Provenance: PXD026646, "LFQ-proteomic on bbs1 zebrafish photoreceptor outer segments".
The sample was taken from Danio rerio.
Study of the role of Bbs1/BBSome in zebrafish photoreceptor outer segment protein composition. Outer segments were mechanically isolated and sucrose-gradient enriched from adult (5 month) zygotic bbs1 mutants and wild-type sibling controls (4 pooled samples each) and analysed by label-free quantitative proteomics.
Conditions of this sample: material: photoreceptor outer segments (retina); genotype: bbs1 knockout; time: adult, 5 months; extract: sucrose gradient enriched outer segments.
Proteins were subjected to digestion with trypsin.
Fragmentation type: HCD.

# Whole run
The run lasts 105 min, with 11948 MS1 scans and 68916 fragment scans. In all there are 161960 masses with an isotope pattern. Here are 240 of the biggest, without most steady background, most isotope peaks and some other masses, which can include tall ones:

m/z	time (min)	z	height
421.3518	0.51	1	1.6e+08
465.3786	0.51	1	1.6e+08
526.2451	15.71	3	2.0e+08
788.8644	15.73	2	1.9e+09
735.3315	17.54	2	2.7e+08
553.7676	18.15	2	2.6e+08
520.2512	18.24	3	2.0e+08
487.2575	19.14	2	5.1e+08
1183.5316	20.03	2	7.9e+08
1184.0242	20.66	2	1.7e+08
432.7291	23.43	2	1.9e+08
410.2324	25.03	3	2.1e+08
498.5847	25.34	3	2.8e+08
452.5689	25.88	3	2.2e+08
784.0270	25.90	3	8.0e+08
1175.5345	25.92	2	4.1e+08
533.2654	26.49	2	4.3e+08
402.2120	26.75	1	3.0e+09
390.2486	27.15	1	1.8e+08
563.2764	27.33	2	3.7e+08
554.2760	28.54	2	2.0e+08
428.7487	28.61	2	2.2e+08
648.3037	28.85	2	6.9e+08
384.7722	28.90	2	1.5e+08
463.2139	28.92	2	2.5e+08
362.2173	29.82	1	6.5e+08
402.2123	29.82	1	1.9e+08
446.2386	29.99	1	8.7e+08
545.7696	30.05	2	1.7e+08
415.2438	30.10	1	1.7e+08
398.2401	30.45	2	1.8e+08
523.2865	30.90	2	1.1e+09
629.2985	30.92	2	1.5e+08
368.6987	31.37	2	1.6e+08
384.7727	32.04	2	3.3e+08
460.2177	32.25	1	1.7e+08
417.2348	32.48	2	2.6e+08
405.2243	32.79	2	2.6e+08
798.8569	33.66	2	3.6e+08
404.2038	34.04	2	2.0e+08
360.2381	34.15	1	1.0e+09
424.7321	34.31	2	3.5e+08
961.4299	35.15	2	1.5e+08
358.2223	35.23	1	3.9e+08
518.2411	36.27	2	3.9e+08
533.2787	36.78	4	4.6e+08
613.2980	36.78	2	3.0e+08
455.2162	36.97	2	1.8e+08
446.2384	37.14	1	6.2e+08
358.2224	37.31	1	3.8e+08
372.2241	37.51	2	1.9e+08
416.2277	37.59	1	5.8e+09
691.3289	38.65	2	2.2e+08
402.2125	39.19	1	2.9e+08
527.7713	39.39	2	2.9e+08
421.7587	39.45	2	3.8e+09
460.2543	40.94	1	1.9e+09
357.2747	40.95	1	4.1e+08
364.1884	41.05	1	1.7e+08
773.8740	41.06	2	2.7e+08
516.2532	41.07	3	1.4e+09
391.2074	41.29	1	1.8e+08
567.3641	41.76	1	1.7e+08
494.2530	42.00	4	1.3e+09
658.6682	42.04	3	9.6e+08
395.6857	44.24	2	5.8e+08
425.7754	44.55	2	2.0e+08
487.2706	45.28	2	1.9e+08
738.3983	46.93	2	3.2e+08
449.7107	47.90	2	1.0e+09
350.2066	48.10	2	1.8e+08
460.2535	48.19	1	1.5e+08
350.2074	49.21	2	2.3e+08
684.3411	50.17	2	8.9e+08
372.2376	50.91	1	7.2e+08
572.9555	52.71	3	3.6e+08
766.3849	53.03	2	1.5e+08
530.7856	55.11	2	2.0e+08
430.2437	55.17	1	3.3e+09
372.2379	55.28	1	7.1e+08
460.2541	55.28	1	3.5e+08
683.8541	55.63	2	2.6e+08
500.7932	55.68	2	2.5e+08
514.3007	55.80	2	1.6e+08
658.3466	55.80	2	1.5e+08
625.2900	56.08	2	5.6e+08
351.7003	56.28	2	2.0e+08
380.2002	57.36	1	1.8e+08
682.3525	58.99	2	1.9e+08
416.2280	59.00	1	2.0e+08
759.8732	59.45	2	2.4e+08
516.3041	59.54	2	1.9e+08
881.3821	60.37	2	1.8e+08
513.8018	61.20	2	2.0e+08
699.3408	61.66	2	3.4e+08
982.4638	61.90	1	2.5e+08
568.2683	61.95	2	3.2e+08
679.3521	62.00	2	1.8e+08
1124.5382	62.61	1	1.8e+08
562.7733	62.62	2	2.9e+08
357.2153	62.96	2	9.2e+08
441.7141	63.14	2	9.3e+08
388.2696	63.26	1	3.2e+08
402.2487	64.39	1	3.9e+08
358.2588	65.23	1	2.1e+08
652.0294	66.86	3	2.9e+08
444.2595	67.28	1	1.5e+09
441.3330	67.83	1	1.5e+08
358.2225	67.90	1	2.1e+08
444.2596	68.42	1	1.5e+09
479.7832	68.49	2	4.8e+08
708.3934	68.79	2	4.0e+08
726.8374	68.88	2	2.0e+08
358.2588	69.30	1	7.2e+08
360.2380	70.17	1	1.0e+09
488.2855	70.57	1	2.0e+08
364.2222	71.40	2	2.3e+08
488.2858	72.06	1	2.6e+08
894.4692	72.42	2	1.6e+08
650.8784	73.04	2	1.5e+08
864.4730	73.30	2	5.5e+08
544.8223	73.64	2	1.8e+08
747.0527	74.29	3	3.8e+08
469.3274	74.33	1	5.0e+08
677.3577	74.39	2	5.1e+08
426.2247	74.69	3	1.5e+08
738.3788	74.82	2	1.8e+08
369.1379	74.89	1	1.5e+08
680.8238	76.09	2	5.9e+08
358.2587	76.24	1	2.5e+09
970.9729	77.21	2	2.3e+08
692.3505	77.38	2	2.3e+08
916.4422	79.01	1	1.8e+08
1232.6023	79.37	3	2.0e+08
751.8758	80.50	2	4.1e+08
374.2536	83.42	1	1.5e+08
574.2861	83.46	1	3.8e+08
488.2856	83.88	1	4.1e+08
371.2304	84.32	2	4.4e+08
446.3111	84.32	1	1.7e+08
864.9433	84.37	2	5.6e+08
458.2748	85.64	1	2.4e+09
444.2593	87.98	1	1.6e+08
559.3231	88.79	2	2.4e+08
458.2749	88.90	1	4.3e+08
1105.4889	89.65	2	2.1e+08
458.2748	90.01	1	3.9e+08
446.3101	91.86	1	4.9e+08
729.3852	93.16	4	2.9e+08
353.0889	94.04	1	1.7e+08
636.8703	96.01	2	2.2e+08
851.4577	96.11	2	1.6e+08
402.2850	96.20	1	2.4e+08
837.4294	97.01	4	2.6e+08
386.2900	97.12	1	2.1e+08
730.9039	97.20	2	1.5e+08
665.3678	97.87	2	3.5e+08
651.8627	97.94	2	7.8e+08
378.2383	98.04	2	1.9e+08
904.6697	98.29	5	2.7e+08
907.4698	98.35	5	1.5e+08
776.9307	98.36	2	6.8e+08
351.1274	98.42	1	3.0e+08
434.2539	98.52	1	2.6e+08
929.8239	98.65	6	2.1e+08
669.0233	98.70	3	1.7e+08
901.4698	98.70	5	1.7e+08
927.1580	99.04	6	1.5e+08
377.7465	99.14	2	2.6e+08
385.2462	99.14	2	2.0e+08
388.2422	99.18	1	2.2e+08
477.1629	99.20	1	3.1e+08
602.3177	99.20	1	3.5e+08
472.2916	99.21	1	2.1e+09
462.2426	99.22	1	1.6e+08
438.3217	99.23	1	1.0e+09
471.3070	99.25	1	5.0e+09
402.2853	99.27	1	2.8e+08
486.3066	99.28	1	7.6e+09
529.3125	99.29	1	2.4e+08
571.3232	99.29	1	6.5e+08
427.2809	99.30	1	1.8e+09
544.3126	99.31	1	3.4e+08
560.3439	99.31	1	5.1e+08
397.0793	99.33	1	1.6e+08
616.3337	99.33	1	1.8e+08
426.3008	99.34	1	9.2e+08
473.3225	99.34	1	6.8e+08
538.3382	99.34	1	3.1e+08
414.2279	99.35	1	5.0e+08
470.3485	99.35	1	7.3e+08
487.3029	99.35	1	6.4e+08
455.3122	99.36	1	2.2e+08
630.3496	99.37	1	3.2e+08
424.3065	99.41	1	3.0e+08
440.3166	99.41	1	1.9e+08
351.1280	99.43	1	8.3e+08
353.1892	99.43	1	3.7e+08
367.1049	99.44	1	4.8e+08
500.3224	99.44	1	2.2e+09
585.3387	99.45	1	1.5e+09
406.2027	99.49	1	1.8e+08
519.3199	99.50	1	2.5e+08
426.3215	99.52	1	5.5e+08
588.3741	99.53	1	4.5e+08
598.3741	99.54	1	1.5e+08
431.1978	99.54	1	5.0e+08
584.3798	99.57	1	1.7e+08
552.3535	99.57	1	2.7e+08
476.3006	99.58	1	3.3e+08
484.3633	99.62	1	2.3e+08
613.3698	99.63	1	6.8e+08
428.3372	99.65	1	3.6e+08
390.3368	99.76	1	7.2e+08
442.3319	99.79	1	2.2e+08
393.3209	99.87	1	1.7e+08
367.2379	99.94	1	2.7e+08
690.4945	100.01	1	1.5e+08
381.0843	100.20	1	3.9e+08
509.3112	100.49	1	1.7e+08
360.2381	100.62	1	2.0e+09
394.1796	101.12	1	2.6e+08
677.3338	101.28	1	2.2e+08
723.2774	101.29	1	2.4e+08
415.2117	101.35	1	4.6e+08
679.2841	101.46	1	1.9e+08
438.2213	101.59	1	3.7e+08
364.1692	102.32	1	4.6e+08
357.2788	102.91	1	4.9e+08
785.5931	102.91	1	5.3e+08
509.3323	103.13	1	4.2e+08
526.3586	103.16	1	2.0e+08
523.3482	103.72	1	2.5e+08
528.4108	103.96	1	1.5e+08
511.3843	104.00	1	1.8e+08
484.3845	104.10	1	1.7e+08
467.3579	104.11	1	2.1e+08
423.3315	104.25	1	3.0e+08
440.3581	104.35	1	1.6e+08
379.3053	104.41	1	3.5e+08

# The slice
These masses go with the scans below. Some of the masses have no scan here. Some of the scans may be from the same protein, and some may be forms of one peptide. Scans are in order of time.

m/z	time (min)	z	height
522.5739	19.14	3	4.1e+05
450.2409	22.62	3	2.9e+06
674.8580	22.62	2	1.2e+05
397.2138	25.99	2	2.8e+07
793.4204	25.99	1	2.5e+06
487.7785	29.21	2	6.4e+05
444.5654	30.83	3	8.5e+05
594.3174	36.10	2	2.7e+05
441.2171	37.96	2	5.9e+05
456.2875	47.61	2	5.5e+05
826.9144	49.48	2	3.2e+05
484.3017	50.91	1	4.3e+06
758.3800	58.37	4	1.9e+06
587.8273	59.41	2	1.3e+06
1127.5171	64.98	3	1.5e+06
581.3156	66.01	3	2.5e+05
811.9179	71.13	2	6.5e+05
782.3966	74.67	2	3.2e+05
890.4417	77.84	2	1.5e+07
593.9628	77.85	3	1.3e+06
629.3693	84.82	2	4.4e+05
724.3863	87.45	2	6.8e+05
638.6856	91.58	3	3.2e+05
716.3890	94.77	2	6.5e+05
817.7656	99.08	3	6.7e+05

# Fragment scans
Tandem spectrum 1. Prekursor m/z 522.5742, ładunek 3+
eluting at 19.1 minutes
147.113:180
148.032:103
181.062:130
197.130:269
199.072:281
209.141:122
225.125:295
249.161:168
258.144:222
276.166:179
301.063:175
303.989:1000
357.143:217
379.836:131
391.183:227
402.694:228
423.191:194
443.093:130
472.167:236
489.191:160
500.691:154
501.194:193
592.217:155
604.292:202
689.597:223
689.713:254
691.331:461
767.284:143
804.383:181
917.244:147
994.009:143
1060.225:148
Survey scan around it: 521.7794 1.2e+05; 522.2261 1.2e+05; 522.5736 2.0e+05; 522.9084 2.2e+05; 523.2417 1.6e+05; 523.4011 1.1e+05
Proposed peptide: FKPSGDDQSNVDEK - fairly high
From: Zinc finger protein 346 (znf346, A2RV29)
Matched peaks:
147.113:180 "y1"
148.032:103 "none"
181.062:130 "none"
197.130:269 "none"
199.072:281 "none"
209.141:122 "none"
225.125:295 "none"
249.161:168 "none"
258.144:222 "y2-H2O"
276.166:179 "b2"
301.063:175 "none"
303.989:1000 "none"
357.143:217 "internal-PSGD"
379.836:131 "none"
391.183:227 "y3"
402.694:228 "none"
423.191:194 "none"
443.093:130 "none"
472.167:236 "internal-PSGDD"
489.191:160 "none"
500.691:154 "none"
501.194:193 "none"
592.217:155 "none"
604.292:202 "y5"
689.597:223 "none"
689.713:254 "none"
691.331:461 "y6"
767.284:143 "none"
804.383:181 "none"
917.244:147 "none"
994.009:143 "none"
1060.225:148 "none"

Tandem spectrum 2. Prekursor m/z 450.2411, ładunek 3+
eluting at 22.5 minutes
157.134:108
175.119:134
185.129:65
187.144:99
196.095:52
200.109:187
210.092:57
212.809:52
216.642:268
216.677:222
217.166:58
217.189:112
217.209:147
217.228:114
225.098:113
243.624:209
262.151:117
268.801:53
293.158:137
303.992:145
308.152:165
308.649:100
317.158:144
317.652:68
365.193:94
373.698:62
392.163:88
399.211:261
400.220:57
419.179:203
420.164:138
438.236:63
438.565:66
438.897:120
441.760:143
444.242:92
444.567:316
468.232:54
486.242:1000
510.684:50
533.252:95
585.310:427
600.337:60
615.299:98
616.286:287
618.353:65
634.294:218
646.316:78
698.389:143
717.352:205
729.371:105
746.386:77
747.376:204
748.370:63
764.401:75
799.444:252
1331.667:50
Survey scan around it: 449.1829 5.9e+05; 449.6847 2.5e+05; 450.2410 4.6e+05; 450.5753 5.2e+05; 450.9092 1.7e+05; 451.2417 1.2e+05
Proposed peptide: QGNHITLVSHSR - high
From: Pyruvate dehydrogenase E1 component subunit beta (pdhb, Q7T368)
Matched peaks:
157.134:108 "none"
175.119:134 "y1"
185.129:65 "none"
187.144:99 "none"
196.095:52 "none"
200.109:187 "y3++"
210.092:57 "b4-H2O++"
212.809:52 "none"
216.642:268 "none"
216.677:222 "none"
217.166:58 "none"
217.189:112 "none"
217.209:147 "none"
217.228:114 "none"
225.098:113 "internal-SH"
243.624:209 "y4++"
262.151:117 "y2"
268.801:53 "none"
293.158:137 "y5++"
303.992:145 "none"
308.152:165 "none"
308.649:100 "none"
317.158:144 "b6-H2O++"
317.652:68 "b6-NH3++"
365.193:94 "internal-NHI"
373.698:62 "b7-H2O++"
392.163:88 "none"
399.211:261 "y3"
400.220:57 "y7++"
419.179:203 "b4-H2O"
420.164:138 "b4-NH3"
438.236:63 "none"
438.565:66 "none"
438.897:120 "none"
441.760:143 "none"
444.242:92 "precursor-H2O+++"
444.567:316 "precursor-NH3+++"
468.232:54 "y4-H2O"
486.242:1000 "y4"
510.684:50 "none"
533.252:95 "b5-NH3"
585.310:427 "y5"
600.337:60 "none"
615.299:98 "none"
616.286:287 "none"
618.353:65 "none"
634.294:218 "b6-NH3"
646.316:78 "none"
698.389:143 "y6"
717.352:205 "none"
729.371:105 "none"
746.386:77 "b7-H2O"
747.376:204 "b7-NH3"
748.370:63 "none"
764.401:75 "b7"
799.444:252 "y7"
1331.667:50 "none"

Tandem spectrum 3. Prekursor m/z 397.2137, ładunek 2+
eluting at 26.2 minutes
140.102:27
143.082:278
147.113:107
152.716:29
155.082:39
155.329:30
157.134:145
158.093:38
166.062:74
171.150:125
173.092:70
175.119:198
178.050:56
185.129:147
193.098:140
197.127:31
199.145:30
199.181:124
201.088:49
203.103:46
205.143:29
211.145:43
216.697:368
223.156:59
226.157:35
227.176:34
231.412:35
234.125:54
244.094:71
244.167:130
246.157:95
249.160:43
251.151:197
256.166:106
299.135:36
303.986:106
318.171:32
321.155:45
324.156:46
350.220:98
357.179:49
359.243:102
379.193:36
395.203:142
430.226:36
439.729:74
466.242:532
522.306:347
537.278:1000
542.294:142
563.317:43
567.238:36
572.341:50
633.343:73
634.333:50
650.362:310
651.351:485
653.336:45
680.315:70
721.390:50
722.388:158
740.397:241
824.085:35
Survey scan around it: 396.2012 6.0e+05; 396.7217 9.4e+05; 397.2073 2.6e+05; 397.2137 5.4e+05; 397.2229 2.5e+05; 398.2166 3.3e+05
Proposed peptide: AAEYLAR - high
From: Sodium/potassium-transporting ATPase subunit alpha (atp1a3a, Q6P271)
Matched peaks:
140.102:27 "none"
143.082:278 "b2"
147.113:107 "none"
152.716:29 "none"
155.082:39 "none"
155.329:30 "none"
157.134:145 "none"
158.093:38 "y1-NH3"
166.062:74 "none"
171.150:125 "none"
173.092:70 "none"
175.119:198 "y1"
178.050:56 "none"
185.129:147 "none"
193.098:140 "none"
197.127:31 "none"
199.145:30 "none"
199.181:124 "none"
201.088:49 "none"
203.103:46 "none"
205.143:29 "none"
211.145:43 "none"
216.697:368 "none"
223.156:59 "none"
226.157:35 "none"
227.176:34 "none"
231.412:35 "none"
234.125:54 "none"
244.094:71 "none"
244.167:130 "none"
246.157:95 "y2"
249.160:43 "none"
251.151:197 "none"
256.166:106 "none"
299.135:36 "none"
303.986:106 "none"
318.171:32 "none"
321.155:45 "none"
324.156:46 "none"
350.220:98 "none"
357.179:49 "none"
359.243:102 "y3"
379.193:36 "none"
395.203:142 "none"
430.226:36 "none"
439.729:74 "none"
466.242:532 "none"
522.306:347 "y4"
537.278:1000 "none"
542.294:142 "none"
563.317:43 "none"
567.238:36 "none"
572.341:50 "none"
633.343:73 "y5-H2O"
634.333:50 "none"
650.362:310 "none"
651.351:485 "y5"
653.336:45 "none"
680.315:70 "none"
721.390:50 "none"
722.388:158 "y6"
740.397:241 "none"
824.085:35 "none"

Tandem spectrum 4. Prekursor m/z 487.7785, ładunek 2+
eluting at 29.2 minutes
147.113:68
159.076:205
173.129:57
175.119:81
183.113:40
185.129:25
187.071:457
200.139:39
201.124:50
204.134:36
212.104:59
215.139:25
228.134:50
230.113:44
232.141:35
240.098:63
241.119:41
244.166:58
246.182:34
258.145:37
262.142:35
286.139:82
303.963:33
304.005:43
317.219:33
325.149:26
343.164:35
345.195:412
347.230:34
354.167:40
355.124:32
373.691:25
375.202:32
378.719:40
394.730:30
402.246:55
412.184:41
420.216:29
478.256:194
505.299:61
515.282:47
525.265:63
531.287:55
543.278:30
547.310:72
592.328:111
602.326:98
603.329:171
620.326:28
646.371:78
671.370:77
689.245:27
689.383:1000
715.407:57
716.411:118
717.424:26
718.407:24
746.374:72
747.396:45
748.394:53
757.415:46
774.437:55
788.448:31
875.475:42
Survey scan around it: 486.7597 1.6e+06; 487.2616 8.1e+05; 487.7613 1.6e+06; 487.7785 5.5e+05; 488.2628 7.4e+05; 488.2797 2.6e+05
Proposed peptide: VTQVTEIGK - fairly high
From: Coatomer subunit alpha (copa, Q6DRK5)
Matched peaks:
147.113:68 "y1"
159.076:205 "none"
173.129:57 "a2"
175.119:81 "none"
183.113:40 "b2-H2O"
185.129:25 "none"
187.071:457 "none"
200.139:39 "none"
201.124:50 "b2"
204.134:36 "y2"
212.104:59 "none"
215.139:25 "none"
228.134:50 "none"
230.113:44 "none"
232.141:35 "none"
240.098:63 "none"
241.119:41 "none"
244.166:58 "none"
246.182:34 "none"
258.145:37 "none"
262.142:35 "none"
286.139:82 "none"
303.963:33 "none"
304.005:43 "none"
317.219:33 "y3"
325.149:26 "none"
343.164:35 "none"
345.195:412 "none"
347.230:34 "none"
354.167:40 "none"
355.124:32 "none"
373.691:25 "none"
375.202:32 "none"
378.719:40 "y7-H2O++"
394.730:30 "none"
402.246:55 "none"
412.184:41 "none"
420.216:29 "none"
478.256:194 "none"
505.299:61 "none"
515.282:47 "none"
525.265:63 "none"
531.287:55 "none"
543.278:30 "none"
547.310:72 "y5"
592.328:111 "none"
602.326:98 "none"
603.329:171 "none"
620.326:28 "none"
646.371:78 "y6"
671.370:77 "none"
689.245:27 "none"
689.383:1000 "none"
715.407:57 "none"
716.411:118 "none"
717.424:26 "none"
718.407:24 "none"
746.374:72 "none"
747.396:45 "none"
748.394:53 "none"
757.415:46 "y7-NH3"
774.437:55 "y7"
788.448:31 "none"
875.475:42 "none"

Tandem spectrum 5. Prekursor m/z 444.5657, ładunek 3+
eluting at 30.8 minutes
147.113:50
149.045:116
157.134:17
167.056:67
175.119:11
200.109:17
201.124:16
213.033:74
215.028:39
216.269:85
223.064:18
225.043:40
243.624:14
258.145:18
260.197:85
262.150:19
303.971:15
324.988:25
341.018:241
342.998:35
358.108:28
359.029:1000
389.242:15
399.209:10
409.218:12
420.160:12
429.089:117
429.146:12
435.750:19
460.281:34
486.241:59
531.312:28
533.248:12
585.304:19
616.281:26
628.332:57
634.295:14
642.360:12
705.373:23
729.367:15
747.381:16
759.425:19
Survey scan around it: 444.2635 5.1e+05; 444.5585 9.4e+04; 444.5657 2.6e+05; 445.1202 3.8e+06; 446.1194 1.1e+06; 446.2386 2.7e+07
Against scan 2, the neutral mass is about 17.03 Da lighter. Recurring here: scan 2's y1, y2, y3, y3++, y4, y4++ and y5. Moved by the same mass: that scan's b7 to 747.381.
Proposed peptide: [Gln->pyro-Glu]-QGNHITLVSHSR - fairly high
From: Pyruvate dehydrogenase E1 component subunit beta (pdhb, Q7T368)
Matched peaks:
147.113:50 "none"
149.045:116 "none"
157.134:17 "none"
167.056:67 "none"
175.119:11 "y1"
200.109:17 "y3++"
201.124:16 "none"
213.033:74 "none"
215.028:39 "none"
216.269:85 "none"
223.064:18 "none"
225.043:40 "none"
243.624:14 "y4++"
258.145:18 "none"
260.197:85 "none"
262.150:19 "y2"
303.971:15 "none"
324.988:25 "none"
341.018:241 "none"
342.998:35 "none"
358.108:28 "none"
359.029:1000 "none"
389.242:15 "none"
399.209:10 "y3"
409.218:12 "none"
420.160:12 "b4"
429.089:117 "none"
429.146:12 "none"
435.750:19 "none"
460.281:34 "none"
486.241:59 "y4"
531.312:28 "none"
533.248:12 "b5"
585.304:19 "y5"
616.281:26 "b6-H2O"
628.332:57 "none"
634.295:14 "b6"
642.360:12 "none"
705.373:23 "none"
729.367:15 "b7-H2O"
747.381:16 "b7"
759.425:19 "none"

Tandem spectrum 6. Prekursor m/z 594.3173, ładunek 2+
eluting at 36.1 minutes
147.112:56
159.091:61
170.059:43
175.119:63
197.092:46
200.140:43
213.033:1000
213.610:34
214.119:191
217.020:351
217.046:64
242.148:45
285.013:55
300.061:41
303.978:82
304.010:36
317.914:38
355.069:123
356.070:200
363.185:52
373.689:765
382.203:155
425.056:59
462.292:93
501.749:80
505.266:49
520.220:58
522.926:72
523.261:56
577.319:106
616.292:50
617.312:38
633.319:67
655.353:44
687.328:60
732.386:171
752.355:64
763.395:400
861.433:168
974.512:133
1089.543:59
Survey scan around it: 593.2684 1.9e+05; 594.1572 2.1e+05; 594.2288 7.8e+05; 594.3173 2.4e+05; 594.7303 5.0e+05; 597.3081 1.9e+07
Proposed peptide: VNLEVQAASEK - high
From: Large ribosomal subunit protein uL15m (mrpl15, Q6DGM3)
Matched peaks:
147.112:56 "y1"
159.091:61 "none"
170.059:43 "none"
175.119:63 "none"
197.092:46 "b2-NH3"
200.140:43 "none"
213.033:1000 "none"
213.610:34 "none"
214.119:191 "b2"
217.020:351 "none"
217.046:64 "none"
242.148:45 "none"
285.013:55 "none"
300.061:41 "none"
303.978:82 "none"
304.010:36 "none"
317.914:38 "none"
355.069:123 "none"
356.070:200 "none"
363.185:52 "y3"
373.689:765 "none"
382.203:155 "none"
425.056:59 "none"
462.292:93 "none"
501.749:80 "none"
505.266:49 "y5"
520.220:58 "none"
522.926:72 "none"
523.261:56 "none"
577.319:106 "none"
616.292:50 "y6-NH3"
617.312:38 "none"
633.319:67 "y6"
655.353:44 "none"
687.328:60 "none"
732.386:171 "y7"
752.355:64 "none"
763.395:400 "none"
861.433:168 "y8"
974.512:133 "y9"
1089.543:59 "none"

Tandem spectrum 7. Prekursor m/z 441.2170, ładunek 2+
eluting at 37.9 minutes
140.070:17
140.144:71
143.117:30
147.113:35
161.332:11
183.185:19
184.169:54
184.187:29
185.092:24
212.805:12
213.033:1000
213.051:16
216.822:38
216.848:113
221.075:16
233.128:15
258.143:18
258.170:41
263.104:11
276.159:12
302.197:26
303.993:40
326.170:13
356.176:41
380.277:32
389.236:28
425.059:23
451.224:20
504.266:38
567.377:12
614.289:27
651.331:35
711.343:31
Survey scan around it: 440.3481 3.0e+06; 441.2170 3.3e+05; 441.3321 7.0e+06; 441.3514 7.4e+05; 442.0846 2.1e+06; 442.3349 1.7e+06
Proposed peptide: ETFDLEK - fairly high
From: Coatomer subunit alpha (copa, Q6DRK5)
Matched peaks:
140.070:17 "none"
140.144:71 "none"
143.117:30 "none"
147.113:35 "y1"
161.332:11 "none"
183.185:19 "none"
184.169:54 "none"
184.187:29 "none"
185.092:24 "none"
212.805:12 "none"
213.033:1000 "none"
213.051:16 "none"
216.822:38 "none"
216.848:113 "none"
221.075:16 "none"
233.128:15 "none"
258.143:18 "y2-H2O"
258.170:41 "none"
263.104:11 "none"
276.159:12 "y2"
302.197:26 "none"
303.993:40 "none"
326.170:13 "y5++"
356.176:41 "none"
380.277:32 "none"
389.236:28 "y3"
425.059:23 "none"
451.224:20 "none"
504.266:38 "y4"
567.377:12 "none"
614.289:27 "none"
651.331:35 "y5"
711.343:31 "none"

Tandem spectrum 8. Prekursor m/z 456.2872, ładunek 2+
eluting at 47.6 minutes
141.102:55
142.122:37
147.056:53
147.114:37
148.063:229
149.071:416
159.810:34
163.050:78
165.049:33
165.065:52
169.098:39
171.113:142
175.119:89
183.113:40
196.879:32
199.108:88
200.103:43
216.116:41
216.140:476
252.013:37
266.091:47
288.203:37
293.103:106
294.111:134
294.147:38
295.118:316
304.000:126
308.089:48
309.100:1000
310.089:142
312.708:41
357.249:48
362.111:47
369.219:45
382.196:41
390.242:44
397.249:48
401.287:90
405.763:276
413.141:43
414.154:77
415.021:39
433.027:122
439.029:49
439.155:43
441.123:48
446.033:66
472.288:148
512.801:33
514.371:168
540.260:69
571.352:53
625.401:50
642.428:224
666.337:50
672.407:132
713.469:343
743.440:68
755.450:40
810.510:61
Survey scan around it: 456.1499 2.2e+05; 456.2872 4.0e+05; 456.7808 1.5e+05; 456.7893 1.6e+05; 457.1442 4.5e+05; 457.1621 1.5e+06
Proposed peptide: TPAQIIIR - high
From: Aldo-keto reductase family 1 member A1-B (akr1a1b, Q568L5)
Matched peaks:
141.102:55 "none"
142.122:37 "none"
147.056:53 "none"
147.114:37 "none"
148.063:229 "none"
149.071:416 "none"
159.810:34 "none"
163.050:78 "none"
165.049:33 "none"
165.065:52 "none"
169.098:39 "none"
171.113:142 "a2"
175.119:89 "y1"
183.113:40 "none"
196.879:32 "none"
199.108:88 "b2"
200.103:43 "none"
216.116:41 "none"
216.140:476 "none"
252.013:37 "none"
266.091:47 "none"
288.203:37 "y2"
293.103:106 "none"
294.111:134 "none"
294.147:38 "none"
295.118:316 "none"
304.000:126 "none"
308.089:48 "none"
309.100:1000 "none"
310.089:142 "none"
312.708:41 "none"
357.249:48 "none"
362.111:47 "none"
369.219:45 "none"
382.196:41 "none"
390.242:44 "none"
397.249:48 "y7-NH3++"
401.287:90 "y3"
405.763:276 "y7++"
413.141:43 "none"
414.154:77 "none"
415.021:39 "none"
433.027:122 "none"
439.029:49 "none"
439.155:43 "none"
441.123:48 "none"
446.033:66 "none"
472.288:148 "none"
512.801:33 "none"
514.371:168 "y4"
540.260:69 "none"
571.352:53 "none"
625.401:50 "y5-NH3"
642.428:224 "y5"
666.337:50 "none"
672.407:132 "none"
713.469:343 "y6"
743.440:68 "none"
755.450:40 "none"
810.510:61 "none"

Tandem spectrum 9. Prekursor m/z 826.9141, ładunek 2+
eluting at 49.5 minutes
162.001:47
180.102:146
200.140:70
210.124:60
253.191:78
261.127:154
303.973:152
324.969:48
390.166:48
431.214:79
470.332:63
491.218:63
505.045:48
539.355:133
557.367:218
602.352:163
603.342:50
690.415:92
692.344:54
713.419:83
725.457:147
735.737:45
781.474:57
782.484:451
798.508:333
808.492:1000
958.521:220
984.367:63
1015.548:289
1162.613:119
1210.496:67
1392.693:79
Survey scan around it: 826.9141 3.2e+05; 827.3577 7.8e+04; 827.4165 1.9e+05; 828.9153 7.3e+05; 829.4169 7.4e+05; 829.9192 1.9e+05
Proposed peptide: LM[Oxidation]ETFGPSTAPASTVK - fairly high
From: Zinc finger protein 346 (znf346, A2RV29)
Matched peaks:
162.001:47 "none"
180.102:146 "none"
200.140:70 "none"
210.124:60 "none"
253.191:78 "none"
261.127:154 "b2"
303.973:152 "none"
324.969:48 "none"
390.166:48 "b3"
431.214:79 "none"
470.332:63 "none"
491.218:63 "b4"
505.045:48 "none"
539.355:133 "none"
557.367:218 "none"
602.352:163 "y6"
603.342:50 "none"
690.415:92 "none"
692.344:54 "none"
713.419:83 "none"
725.457:147 "none"
735.737:45 "none"
781.474:57 "none"
782.484:451 "none"
798.508:333 "none"
808.492:1000 "none"
958.521:220 "y10"
984.367:63 "none"
1015.548:289 "y11"
1162.613:119 "y12"
1210.496:67 "none"
1392.693:79 "y14"

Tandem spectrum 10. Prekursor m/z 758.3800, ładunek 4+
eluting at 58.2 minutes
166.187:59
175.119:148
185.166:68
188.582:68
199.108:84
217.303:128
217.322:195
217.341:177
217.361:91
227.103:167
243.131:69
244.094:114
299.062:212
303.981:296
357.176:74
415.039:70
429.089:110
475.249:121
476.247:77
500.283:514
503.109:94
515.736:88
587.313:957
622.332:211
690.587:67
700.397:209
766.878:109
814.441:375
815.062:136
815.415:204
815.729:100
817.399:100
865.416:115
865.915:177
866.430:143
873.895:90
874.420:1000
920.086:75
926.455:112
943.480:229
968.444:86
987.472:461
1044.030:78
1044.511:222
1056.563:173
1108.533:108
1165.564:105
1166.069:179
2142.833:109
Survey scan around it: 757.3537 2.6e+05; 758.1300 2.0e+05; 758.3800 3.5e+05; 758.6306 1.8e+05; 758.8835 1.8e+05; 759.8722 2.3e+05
Proposed peptide: no reliable match

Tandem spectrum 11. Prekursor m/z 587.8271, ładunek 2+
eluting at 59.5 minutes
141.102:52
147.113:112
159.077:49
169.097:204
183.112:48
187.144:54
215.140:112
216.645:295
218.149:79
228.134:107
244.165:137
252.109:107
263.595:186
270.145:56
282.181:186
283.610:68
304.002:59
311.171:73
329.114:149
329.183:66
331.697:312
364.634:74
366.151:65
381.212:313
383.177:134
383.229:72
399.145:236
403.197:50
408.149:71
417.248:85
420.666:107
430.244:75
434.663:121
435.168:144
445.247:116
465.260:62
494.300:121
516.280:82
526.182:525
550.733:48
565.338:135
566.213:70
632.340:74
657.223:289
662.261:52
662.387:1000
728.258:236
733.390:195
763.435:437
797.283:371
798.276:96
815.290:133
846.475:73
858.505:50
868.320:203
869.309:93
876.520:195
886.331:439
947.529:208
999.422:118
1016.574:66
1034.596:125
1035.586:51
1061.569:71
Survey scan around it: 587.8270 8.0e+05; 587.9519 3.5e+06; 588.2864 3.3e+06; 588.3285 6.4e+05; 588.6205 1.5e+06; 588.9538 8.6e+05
Proposed peptide: INTLTTTWPK - fairly high
From: NADH-ubiquinone oxidoreductase chain 2 (mt-nd2, Q9MIY9)
Matched peaks:
141.102:52 "none"
147.113:112 "y1"
159.077:49 "none"
169.097:204 "none"
183.112:48 "none"
187.144:54 "none"
215.140:112 "none"
216.645:295 "none"
218.149:79 "none"
228.134:107 "b2"
244.165:137 "y2"
252.109:107 "none"
263.595:186 "none"
270.145:56 "none"
282.181:186 "none"
283.610:68 "none"
304.002:59 "none"
311.171:73 "b3-H2O"
329.114:149 "none"
329.183:66 "b3"
331.697:312 "none"
364.634:74 "none"
366.151:65 "none"
381.212:313 "none"
383.177:134 "none"
383.229:72 "none"
399.145:236 "none"
403.197:50 "none"
408.149:71 "none"
417.248:85 "none"
420.666:107 "none"
430.244:75 "y3"
434.663:121 "none"
435.168:144 "none"
445.247:116 "none"
465.260:62 "y8-H2O++"
494.300:121 "none"
516.280:82 "none"
526.182:525 "none"
550.733:48 "none"
565.338:135 "none"
566.213:70 "none"
632.340:74 "y5"
657.223:289 "none"
662.261:52 "none"
662.387:1000 "none"
728.258:236 "none"
733.390:195 "y6"
763.435:437 "none"
797.283:371 "none"
798.276:96 "none"
815.290:133 "none"
846.475:73 "y7"
858.505:50 "none"
868.320:203 "none"
869.309:93 "none"
876.520:195 "none"
886.331:439 "none"
947.529:208 "y8"
999.422:118 "none"
1016.574:66 "none"
1034.596:125 "none"
1035.586:51 "none"
1061.569:71 "y9"
Apparently also in the isolation window: HNNC[Carbamidomethyl]MASALTPAIYAK [z=3] - y2 218.149, b2 252.109, b3 366.151, y3 381.212, y4 494.300, b4 526.182, y5 565.338, b5 657.223, y6 662.387, b6 728.258, y7 763.435, b7 815.290, y8 876.520, b8 886.331, b9 999.422, y10 1034.596

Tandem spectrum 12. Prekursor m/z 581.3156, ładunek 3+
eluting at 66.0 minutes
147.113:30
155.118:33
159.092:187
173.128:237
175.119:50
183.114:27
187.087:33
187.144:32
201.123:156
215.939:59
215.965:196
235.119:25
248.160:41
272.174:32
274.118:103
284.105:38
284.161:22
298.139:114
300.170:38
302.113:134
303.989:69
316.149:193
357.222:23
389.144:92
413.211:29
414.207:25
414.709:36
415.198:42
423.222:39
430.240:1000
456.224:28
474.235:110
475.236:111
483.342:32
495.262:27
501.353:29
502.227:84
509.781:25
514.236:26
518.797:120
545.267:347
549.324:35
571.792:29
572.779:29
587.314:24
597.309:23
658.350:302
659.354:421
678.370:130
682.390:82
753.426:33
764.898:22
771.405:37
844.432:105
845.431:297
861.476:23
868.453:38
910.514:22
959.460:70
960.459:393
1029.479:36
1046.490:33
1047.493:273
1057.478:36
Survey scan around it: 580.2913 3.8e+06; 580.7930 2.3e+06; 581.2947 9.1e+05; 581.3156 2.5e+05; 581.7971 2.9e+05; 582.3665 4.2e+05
Proposed peptide: SIRPLDADT[Dehydrated]IETSITK - very low
From: Pyruvate dehydrogenase E1 component subunit beta (pdhb, Q7T368), if the peptide is right
Matched peaks:
147.113:30 "y1"
155.118:33 "none"
159.092:187 "none"
173.128:237 "a2"
175.119:50 "none"
183.114:27 "b2-H2O"
187.087:33 "none"
187.144:32 "none"
201.123:156 "b2"
215.939:59 "none"
215.965:196 "none"
235.119:25 "none"
248.160:41 "y2"
272.174:32 "none"
274.118:103 "none"
284.105:38 "none"
284.161:22 "none"
298.139:114 "none"
300.170:38 "none"
302.113:134 "none"
303.989:69 "none"
316.149:193 "none"
357.222:23 "b3"
389.144:92 "none"
413.211:29 "none"
414.207:25 "none"
414.709:36 "none"
415.198:42 "none"
423.222:39 "none"
430.240:1000 "none"
456.224:28 "none"
474.235:110 "none"
475.236:111 "none"
483.342:32 "none"
495.262:27 "y9++"
501.353:29 "none"
502.227:84 "none"
509.781:25 "none"
514.236:26 "none"
518.797:120 "none"
545.267:347 "none"
549.324:35 "y5"
571.792:29 "none"
572.779:29 "none"
587.314:24 "none"
597.309:23 "b11++"
658.350:302 "none"
659.354:421 "none"
678.370:130 "y6"
682.390:82 "b6"
753.426:33 "b7"
764.898:22 "none"
771.405:37 "y14++"
844.432:105 "none"
845.431:297 "none"
861.476:23 "none"
868.453:38 "b8"
910.514:22 "none"
959.460:70 "none"
960.459:393 "none"
1029.479:36 "none"
1046.490:33 "none"
1047.493:273 "none"
1057.478:36 "none"

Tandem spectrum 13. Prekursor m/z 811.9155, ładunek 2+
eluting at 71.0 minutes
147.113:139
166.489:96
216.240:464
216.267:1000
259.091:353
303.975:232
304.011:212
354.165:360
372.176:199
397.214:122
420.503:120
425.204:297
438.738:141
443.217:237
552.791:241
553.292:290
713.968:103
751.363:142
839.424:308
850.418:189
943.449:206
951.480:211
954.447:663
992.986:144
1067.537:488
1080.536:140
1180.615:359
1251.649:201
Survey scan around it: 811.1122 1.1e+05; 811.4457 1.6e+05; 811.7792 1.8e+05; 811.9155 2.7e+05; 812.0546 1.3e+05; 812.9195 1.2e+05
Proposed peptide: EELALLDSQNTVYK - high
From: Prefoldin subunit 6 (pfdn6, Q7SX94)
Matched peaks:
147.113:139 "y1"
166.489:96 "none"
216.240:464 "none"
216.267:1000 "none"
259.091:353 "b2"
303.975:232 "none"
304.011:212 "none"
354.165:360 "b3-H2O"
372.176:199 "b3"
397.214:122 "none"
420.503:120 "none"
425.204:297 "b4-H2O"
438.738:141 "none"
443.217:237 "b4"
552.791:241 "none"
553.292:290 "none"
713.968:103 "none"
751.363:142 "none"
839.424:308 "y7"
850.418:189 "none"
943.449:206 "none"
951.480:211 "none"
954.447:663 "y8"
992.986:144 "none"
1067.537:488 "y9"
1080.536:140 "none"
1180.615:359 "y10"
1251.649:201 "y11"

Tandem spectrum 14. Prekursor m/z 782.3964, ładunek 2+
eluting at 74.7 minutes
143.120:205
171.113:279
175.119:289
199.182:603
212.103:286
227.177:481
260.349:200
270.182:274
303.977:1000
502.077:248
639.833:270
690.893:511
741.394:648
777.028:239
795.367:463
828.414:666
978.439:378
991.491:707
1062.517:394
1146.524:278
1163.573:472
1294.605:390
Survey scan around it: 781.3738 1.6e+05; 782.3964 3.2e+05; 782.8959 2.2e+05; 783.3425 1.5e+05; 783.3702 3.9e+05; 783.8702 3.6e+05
Proposed peptide: GLVMTAYSPLGSPDR - high
From: Aldo-keto reductase family 1 member A1-B (akr1a1b, Q568L5)
Matched peaks:
143.120:205 "a2"
171.113:279 "b2"
175.119:289 "y1"
199.182:603 "none"
212.103:286 "none"
227.177:481 "none"
260.349:200 "none"
270.182:274 "b3"
303.977:1000 "none"
502.077:248 "none"
639.833:270 "none"
690.893:511 "none"
741.394:648 "y7"
777.028:239 "none"
795.367:463 "none"
828.414:666 "y8"
978.439:378 "none"
991.491:707 "y9"
1062.517:394 "y10"
1146.524:278 "y11-NH3"
1163.573:472 "y11"
1294.605:390 "y12"

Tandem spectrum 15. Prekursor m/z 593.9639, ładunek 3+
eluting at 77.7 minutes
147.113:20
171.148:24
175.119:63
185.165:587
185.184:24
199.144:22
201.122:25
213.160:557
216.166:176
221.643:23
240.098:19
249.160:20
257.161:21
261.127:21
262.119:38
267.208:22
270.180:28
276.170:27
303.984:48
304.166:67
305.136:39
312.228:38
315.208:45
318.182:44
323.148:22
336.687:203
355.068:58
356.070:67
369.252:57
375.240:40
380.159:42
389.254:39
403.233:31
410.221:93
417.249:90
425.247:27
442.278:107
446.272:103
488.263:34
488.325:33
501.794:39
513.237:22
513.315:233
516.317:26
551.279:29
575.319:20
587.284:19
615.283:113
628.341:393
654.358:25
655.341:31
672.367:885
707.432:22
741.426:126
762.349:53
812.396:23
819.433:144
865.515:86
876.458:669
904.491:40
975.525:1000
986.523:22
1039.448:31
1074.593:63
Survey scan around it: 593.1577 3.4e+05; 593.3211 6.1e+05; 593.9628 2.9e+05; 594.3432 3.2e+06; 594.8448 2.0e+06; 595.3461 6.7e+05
Proposed peptide: IM[Oxidation]EGPAFNYLDAPAVR - high
From: Pyruvate dehydrogenase E1 component subunit beta (pdhb, Q7T368)
Matched peaks:
147.113:20 "none"
171.148:24 "none"
175.119:63 "y1"
185.165:587 "none"
185.184:24 "none"
199.144:22 "none"
201.122:25 "none"
213.160:557 "none"
216.166:176 "none"
221.643:23 "y4++"
240.098:19 "none"
249.160:20 "none"
257.161:21 "y5++"
261.127:21 "b2"
262.119:38 "none"
267.208:22 "none"
270.180:28 "none"
276.170:27 "none"
303.984:48 "none"
304.166:67 "none"
305.136:39 "none"
312.228:38 "none"
315.208:45 "none"
318.182:44 "none"
323.148:22 "none"
336.687:203 "none"
355.068:58 "none"
356.070:67 "none"
369.252:57 "none"
375.240:40 "none"
380.159:42 "none"
389.254:39 "none"
403.233:31 "none"
410.221:93 "none"
417.249:90 "none"
425.247:27 "y4-NH3"
442.278:107 "y4"
446.272:103 "none"
488.263:34 "none"
488.325:33 "none"
501.794:39 "none"
513.237:22 "none"
513.315:233 "y5"
516.317:26 "none"
551.279:29 "b6-CH4SO"
575.319:20 "none"
587.284:19 "a6"
615.283:113 "b6"
628.341:393 "y6"
654.358:25 "none"
655.341:31 "none"
672.367:885 "none"
707.432:22 "none"
741.426:126 "y7"
762.349:53 "b7"
812.396:23 "b8-CH4SO"
819.433:144 "none"
865.515:86 "none"
876.458:669 "none"
904.491:40 "y8"
975.525:1000 "none"
986.523:22 "none"
1039.448:31 "b9"
1074.593:63 "none"

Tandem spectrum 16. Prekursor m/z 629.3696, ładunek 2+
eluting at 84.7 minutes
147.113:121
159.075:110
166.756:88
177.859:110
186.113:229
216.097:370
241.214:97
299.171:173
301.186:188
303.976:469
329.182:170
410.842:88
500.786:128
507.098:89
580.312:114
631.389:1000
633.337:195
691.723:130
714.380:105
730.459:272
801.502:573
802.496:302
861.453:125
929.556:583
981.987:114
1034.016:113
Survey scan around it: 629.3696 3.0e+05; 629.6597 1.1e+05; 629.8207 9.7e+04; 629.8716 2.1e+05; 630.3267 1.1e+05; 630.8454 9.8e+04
Proposed peptide: SAGLQAVPIVFR - high
From: Pyruvate dehydrogenase E1 component subunit beta (pdhb, Q7T368)
Matched peaks:
147.113:121 "none"
159.075:110 "b2"
166.756:88 "none"
177.859:110 "none"
186.113:229 "none"
216.097:370 "b3"
241.214:97 "none"
299.171:173 "internal-GLQ"
301.186:188 "a4"
303.976:469 "none"
329.182:170 "b4"
410.842:88 "none"
500.786:128 "none"
507.098:89 "none"
580.312:114 "none"
631.389:1000 "y5"
633.337:195 "none"
691.723:130 "none"
714.380:105 "none"
730.459:272 "y6"
801.502:573 "y7"
802.496:302 "none"
861.453:125 "none"
929.556:583 "y8"
981.987:114 "none"
1034.016:113 "none"

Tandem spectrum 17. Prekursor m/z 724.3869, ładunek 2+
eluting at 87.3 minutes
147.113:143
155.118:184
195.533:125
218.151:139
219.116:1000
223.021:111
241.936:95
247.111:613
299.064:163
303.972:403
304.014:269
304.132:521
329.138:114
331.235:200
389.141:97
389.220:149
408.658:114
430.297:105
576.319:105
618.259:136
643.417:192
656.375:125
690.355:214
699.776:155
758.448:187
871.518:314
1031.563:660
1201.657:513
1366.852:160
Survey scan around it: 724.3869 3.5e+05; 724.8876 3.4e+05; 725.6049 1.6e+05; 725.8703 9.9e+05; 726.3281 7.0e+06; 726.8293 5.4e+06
Proposed peptide: M[Oxidation]VGLC[Carbamidomethyl]LDAAAVLAK - high
From: Pyruvate dehydrogenase E1 component subunit beta (pdhb, Q7T368)
Matched peaks:
147.113:143 "y1"
155.118:184 "none"
195.533:125 "none"
218.151:139 "y2"
219.116:1000 "a2"
223.021:111 "none"
241.936:95 "none"
247.111:613 "b2"
299.064:163 "none"
303.972:403 "none"
304.014:269 "none"
304.132:521 "b3"
329.138:114 "none"
331.235:200 "y3"
389.141:97 "none"
389.220:149 "none"
408.658:114 "none"
430.297:105 "y4"
576.319:105 "none"
618.259:136 "none"
643.417:192 "y7"
656.375:125 "none"
690.355:214 "none"
699.776:155 "none"
758.448:187 "y8"
871.518:314 "y9"
1031.563:660 "y10"
1201.657:513 "y12"
1366.852:160 "none"

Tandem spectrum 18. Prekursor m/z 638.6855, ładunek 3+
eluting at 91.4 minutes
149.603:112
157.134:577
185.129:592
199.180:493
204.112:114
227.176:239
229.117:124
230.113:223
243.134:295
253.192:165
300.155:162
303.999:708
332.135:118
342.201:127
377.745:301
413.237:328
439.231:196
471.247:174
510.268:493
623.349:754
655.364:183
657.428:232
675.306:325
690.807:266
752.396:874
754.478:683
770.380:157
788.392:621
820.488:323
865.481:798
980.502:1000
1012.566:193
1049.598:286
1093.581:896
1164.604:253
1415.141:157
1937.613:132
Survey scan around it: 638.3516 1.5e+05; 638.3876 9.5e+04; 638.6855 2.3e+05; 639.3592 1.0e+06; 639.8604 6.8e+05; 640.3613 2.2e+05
Proposed peptide: HPDEPVLLEEPAIAALAK at M+1 - fairly high
From: Aldo-keto reductase family 1 member A1-B (akr1a1b, Q568L5)
Matched peaks:
149.603:112 "none"
157.134:577 "none"
185.129:592 "none"
199.180:493 "none"
204.112:114 "none"
227.176:239 "none"
229.117:124 "none"
230.113:223 "none"
243.134:295 "none"
253.192:165 "none"
300.155:162 "none"
303.999:708 "none"
332.135:118 "b3-H2O"
342.201:127 "none"
377.745:301 "y8++"
413.237:328 "none"
439.231:196 "none"
471.247:174 "none"
510.268:493 "none"
623.349:754 "none"
655.364:183 "none"
657.428:232 "y7"
675.306:325 "b6"
690.807:266 "none"
752.396:874 "none"
754.478:683 "y8"
770.380:157 "b7-H2O"
788.392:621 "b7"
820.488:323 "none"
865.481:798 "none"
980.502:1000 "none"
1012.566:193 "y10"
1049.598:286 "none"
1093.581:896 "none"
1164.604:253 "none"
1415.141:157 "none"
1937.613:132 "none"

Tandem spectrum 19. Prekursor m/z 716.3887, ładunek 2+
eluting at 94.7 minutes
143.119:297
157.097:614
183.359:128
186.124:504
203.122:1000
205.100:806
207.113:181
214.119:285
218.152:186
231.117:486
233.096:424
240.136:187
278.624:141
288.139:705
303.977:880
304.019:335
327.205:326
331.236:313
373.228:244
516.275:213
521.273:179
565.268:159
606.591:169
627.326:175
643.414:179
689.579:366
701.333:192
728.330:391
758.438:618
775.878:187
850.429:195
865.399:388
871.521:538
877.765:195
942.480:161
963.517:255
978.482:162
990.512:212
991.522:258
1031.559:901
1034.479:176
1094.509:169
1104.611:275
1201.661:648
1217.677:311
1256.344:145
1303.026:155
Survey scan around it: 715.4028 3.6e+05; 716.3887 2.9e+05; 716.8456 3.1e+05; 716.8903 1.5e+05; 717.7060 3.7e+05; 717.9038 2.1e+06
Relative to scan 17, the neutral mass is about 16.00 Da lighter. Shared peaks include scan 17's y2, y3, y7, y8, y9, y10 and y12. Shifted by that mass: that scan's b2 to 231.117, b3 to 288.139.
Proposed peptide: MVGLC[Carbamidomethyl]LDAAAVLAK - high
From: Pyruvate dehydrogenase E1 component subunit beta (pdhb, Q7T368)
Matched peaks:
143.119:297 "none"
157.097:614 "none"
183.359:128 "none"
186.124:504 "none"
203.122:1000 "a2"
205.100:806 "none"
207.113:181 "none"
214.119:285 "internal-AAA"
218.152:186 "y2"
231.117:486 "b2"
233.096:424 "none"
240.136:187 "none"
278.624:141 "none"
288.139:705 "b3"
303.977:880 "none"
304.019:335 "none"
327.205:326 "none"
331.236:313 "y3"
373.228:244 "none"
516.275:213 "y10++"
521.273:179 "none"
565.268:159 "none"
606.591:169 "none"
627.326:175 "none"
643.414:179 "y7"
689.579:366 "none"
701.333:192 "none"
728.330:391 "none"
758.438:618 "y8"
775.878:187 "none"
850.429:195 "none"
865.399:388 "none"
871.521:538 "y9"
877.765:195 "none"
942.480:161 "none"
963.517:255 "none"
978.482:162 "none"
990.512:212 "none"
991.522:258 "none"
1031.559:901 "y10"
1034.479:176 "none"
1094.509:169 "none"
1104.611:275 "none"
1201.661:648 "y12"
1217.677:311 "none"
1256.344:145 "none"
1303.026:155 "none"

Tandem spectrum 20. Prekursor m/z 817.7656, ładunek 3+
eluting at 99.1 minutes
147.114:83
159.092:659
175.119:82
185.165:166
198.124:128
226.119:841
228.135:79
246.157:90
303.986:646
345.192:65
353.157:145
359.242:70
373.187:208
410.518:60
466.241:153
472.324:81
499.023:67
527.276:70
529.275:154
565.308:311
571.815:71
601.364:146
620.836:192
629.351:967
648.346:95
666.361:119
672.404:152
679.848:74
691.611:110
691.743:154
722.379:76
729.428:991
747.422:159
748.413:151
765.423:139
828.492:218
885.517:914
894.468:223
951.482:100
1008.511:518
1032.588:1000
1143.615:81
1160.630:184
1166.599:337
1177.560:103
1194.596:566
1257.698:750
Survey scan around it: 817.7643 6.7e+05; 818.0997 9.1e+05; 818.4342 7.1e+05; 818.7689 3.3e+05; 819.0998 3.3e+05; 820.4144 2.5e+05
Proposed peptide: TNHLVTVEGGWPQFGVGAEILAR - high
From: Pyruvate dehydrogenase E1 component subunit beta (pdhb, Q7T368)
Matched peaks:
147.114:83 "none"
159.092:659 "immonium W"
175.119:82 "y1"
185.165:166 "none"
198.124:128 "internal-PQ-CO"
226.119:841 "internal-PQ"
228.135:79 "internal-VGA"
246.157:90 "y2"
303.986:646 "none"
345.192:65 "none"
353.157:145 "b3"
359.242:70 "y3"
373.187:208 "internal-PQF"
410.518:60 "none"
466.241:153 "b4"
472.324:81 "y4"
499.023:67 "none"
527.276:70 "none"
529.275:154 "internal-PQFGV"
565.308:311 "b5"
571.815:71 "y11-H2O++"
601.364:146 "y5"
620.836:192 "y12-NH3++"
629.351:967 "y12++"
648.346:95 "b6-H2O"
666.361:119 "b6"
672.404:152 "y6"
679.848:74 "none"
691.611:110 "none"
691.743:154 "none"
722.379:76 "y13++"
729.428:991 "y7"
747.422:159 "b7-H2O"
748.413:151 "none"
765.423:139 "b7"
828.492:218 "y8"
885.517:914 "y9"
894.468:223 "b8"
951.482:100 "b9"
1008.511:518 "b10"
1032.588:1000 "y10"
1143.615:81 "y11-NH3"
1160.630:184 "y11"
1166.599:337 "y22-H2O++"
1177.560:103 "b11-NH3"
1194.596:566 "b11"
1257.698:750 "y12"

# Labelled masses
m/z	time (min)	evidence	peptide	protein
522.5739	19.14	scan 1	FKPSGDDQSNVDEK	znf346
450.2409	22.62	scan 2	QGNHITLVSHSR	pdhb
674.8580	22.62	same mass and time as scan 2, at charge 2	QGNHITLVSHSR	pdhb
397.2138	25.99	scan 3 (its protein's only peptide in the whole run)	AAEYLAR	atp1a3a (rests on one peptide)
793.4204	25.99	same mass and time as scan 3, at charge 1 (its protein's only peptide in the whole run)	AAEYLAR	atp1a3a (rests on one peptide)
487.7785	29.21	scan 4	VTQVTEIGK	copa
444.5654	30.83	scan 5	[Gln->pyro-Glu]-QGNHITLVSHSR	pdhb
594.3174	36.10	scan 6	VNLEVQAASEK	mrpl15
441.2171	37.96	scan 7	ETFDLEK	copa
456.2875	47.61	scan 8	TPAQIIIR	akr1a1b
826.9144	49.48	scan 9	LM[Oxidation]ETFGPSTAPASTVK	znf346
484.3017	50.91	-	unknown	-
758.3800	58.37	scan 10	unknown	-
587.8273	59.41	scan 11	INTLTTTWPK	mt-nd2
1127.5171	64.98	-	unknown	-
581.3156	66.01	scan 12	SIRPLDADT[Dehydrated]IETSITK (only a guess)	pdhb, if the peptide is right
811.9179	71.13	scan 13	EELALLDSQNTVYK	pfdn6
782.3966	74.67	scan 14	GLVMTAYSPLGSPDR	akr1a1b
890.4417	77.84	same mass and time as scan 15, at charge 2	IM[Oxidation]EGPAFNYLDAPAVR	pdhb
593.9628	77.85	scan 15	IM[Oxidation]EGPAFNYLDAPAVR	pdhb
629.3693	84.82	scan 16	SAGLQAVPIVFR	pdhb
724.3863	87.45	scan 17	M[Oxidation]VGLC[Carbamidomethyl]LDAAAVLAK	pdhb
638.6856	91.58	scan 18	HPDEPVLLEEPAIAALAK at M+1	akr1a1b
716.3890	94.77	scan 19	MVGLC[Carbamidomethyl]LDAAAVLAK	pdhb
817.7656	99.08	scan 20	TNHLVTVEGGWPQFGVGAEILAR	pdhb

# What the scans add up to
- Scans 1 and 9: 2 peptides of Zinc finger protein 346 (znf346, A2RV29). These scans cover residues 100-113 and 213-228 of its 301 residues.
- Scans 2, 5, 15, 16, 17, 19 and 20: 5 peptides of Pyruvate dehydrogenase E1 component subunit beta (pdhb, Q7T368). These scans cover residues 134-145, 233-258 and 286-324 of its 359 residues. Scan 12 may belong here too.
- Scans 4 and 7: 2 peptides of Coatomer subunit alpha (copa, Q6DRK5). These scans cover residues 776-782 and 1203-1211 of its 1224 residues.
- Scans 8, 14 and 18: 3 peptides of Aldo-keto reductase family 1 member A1-B (akr1a1b, Q568L5). These scans cover residues 203-217, 221-238 and 243-250 of its 324 residues.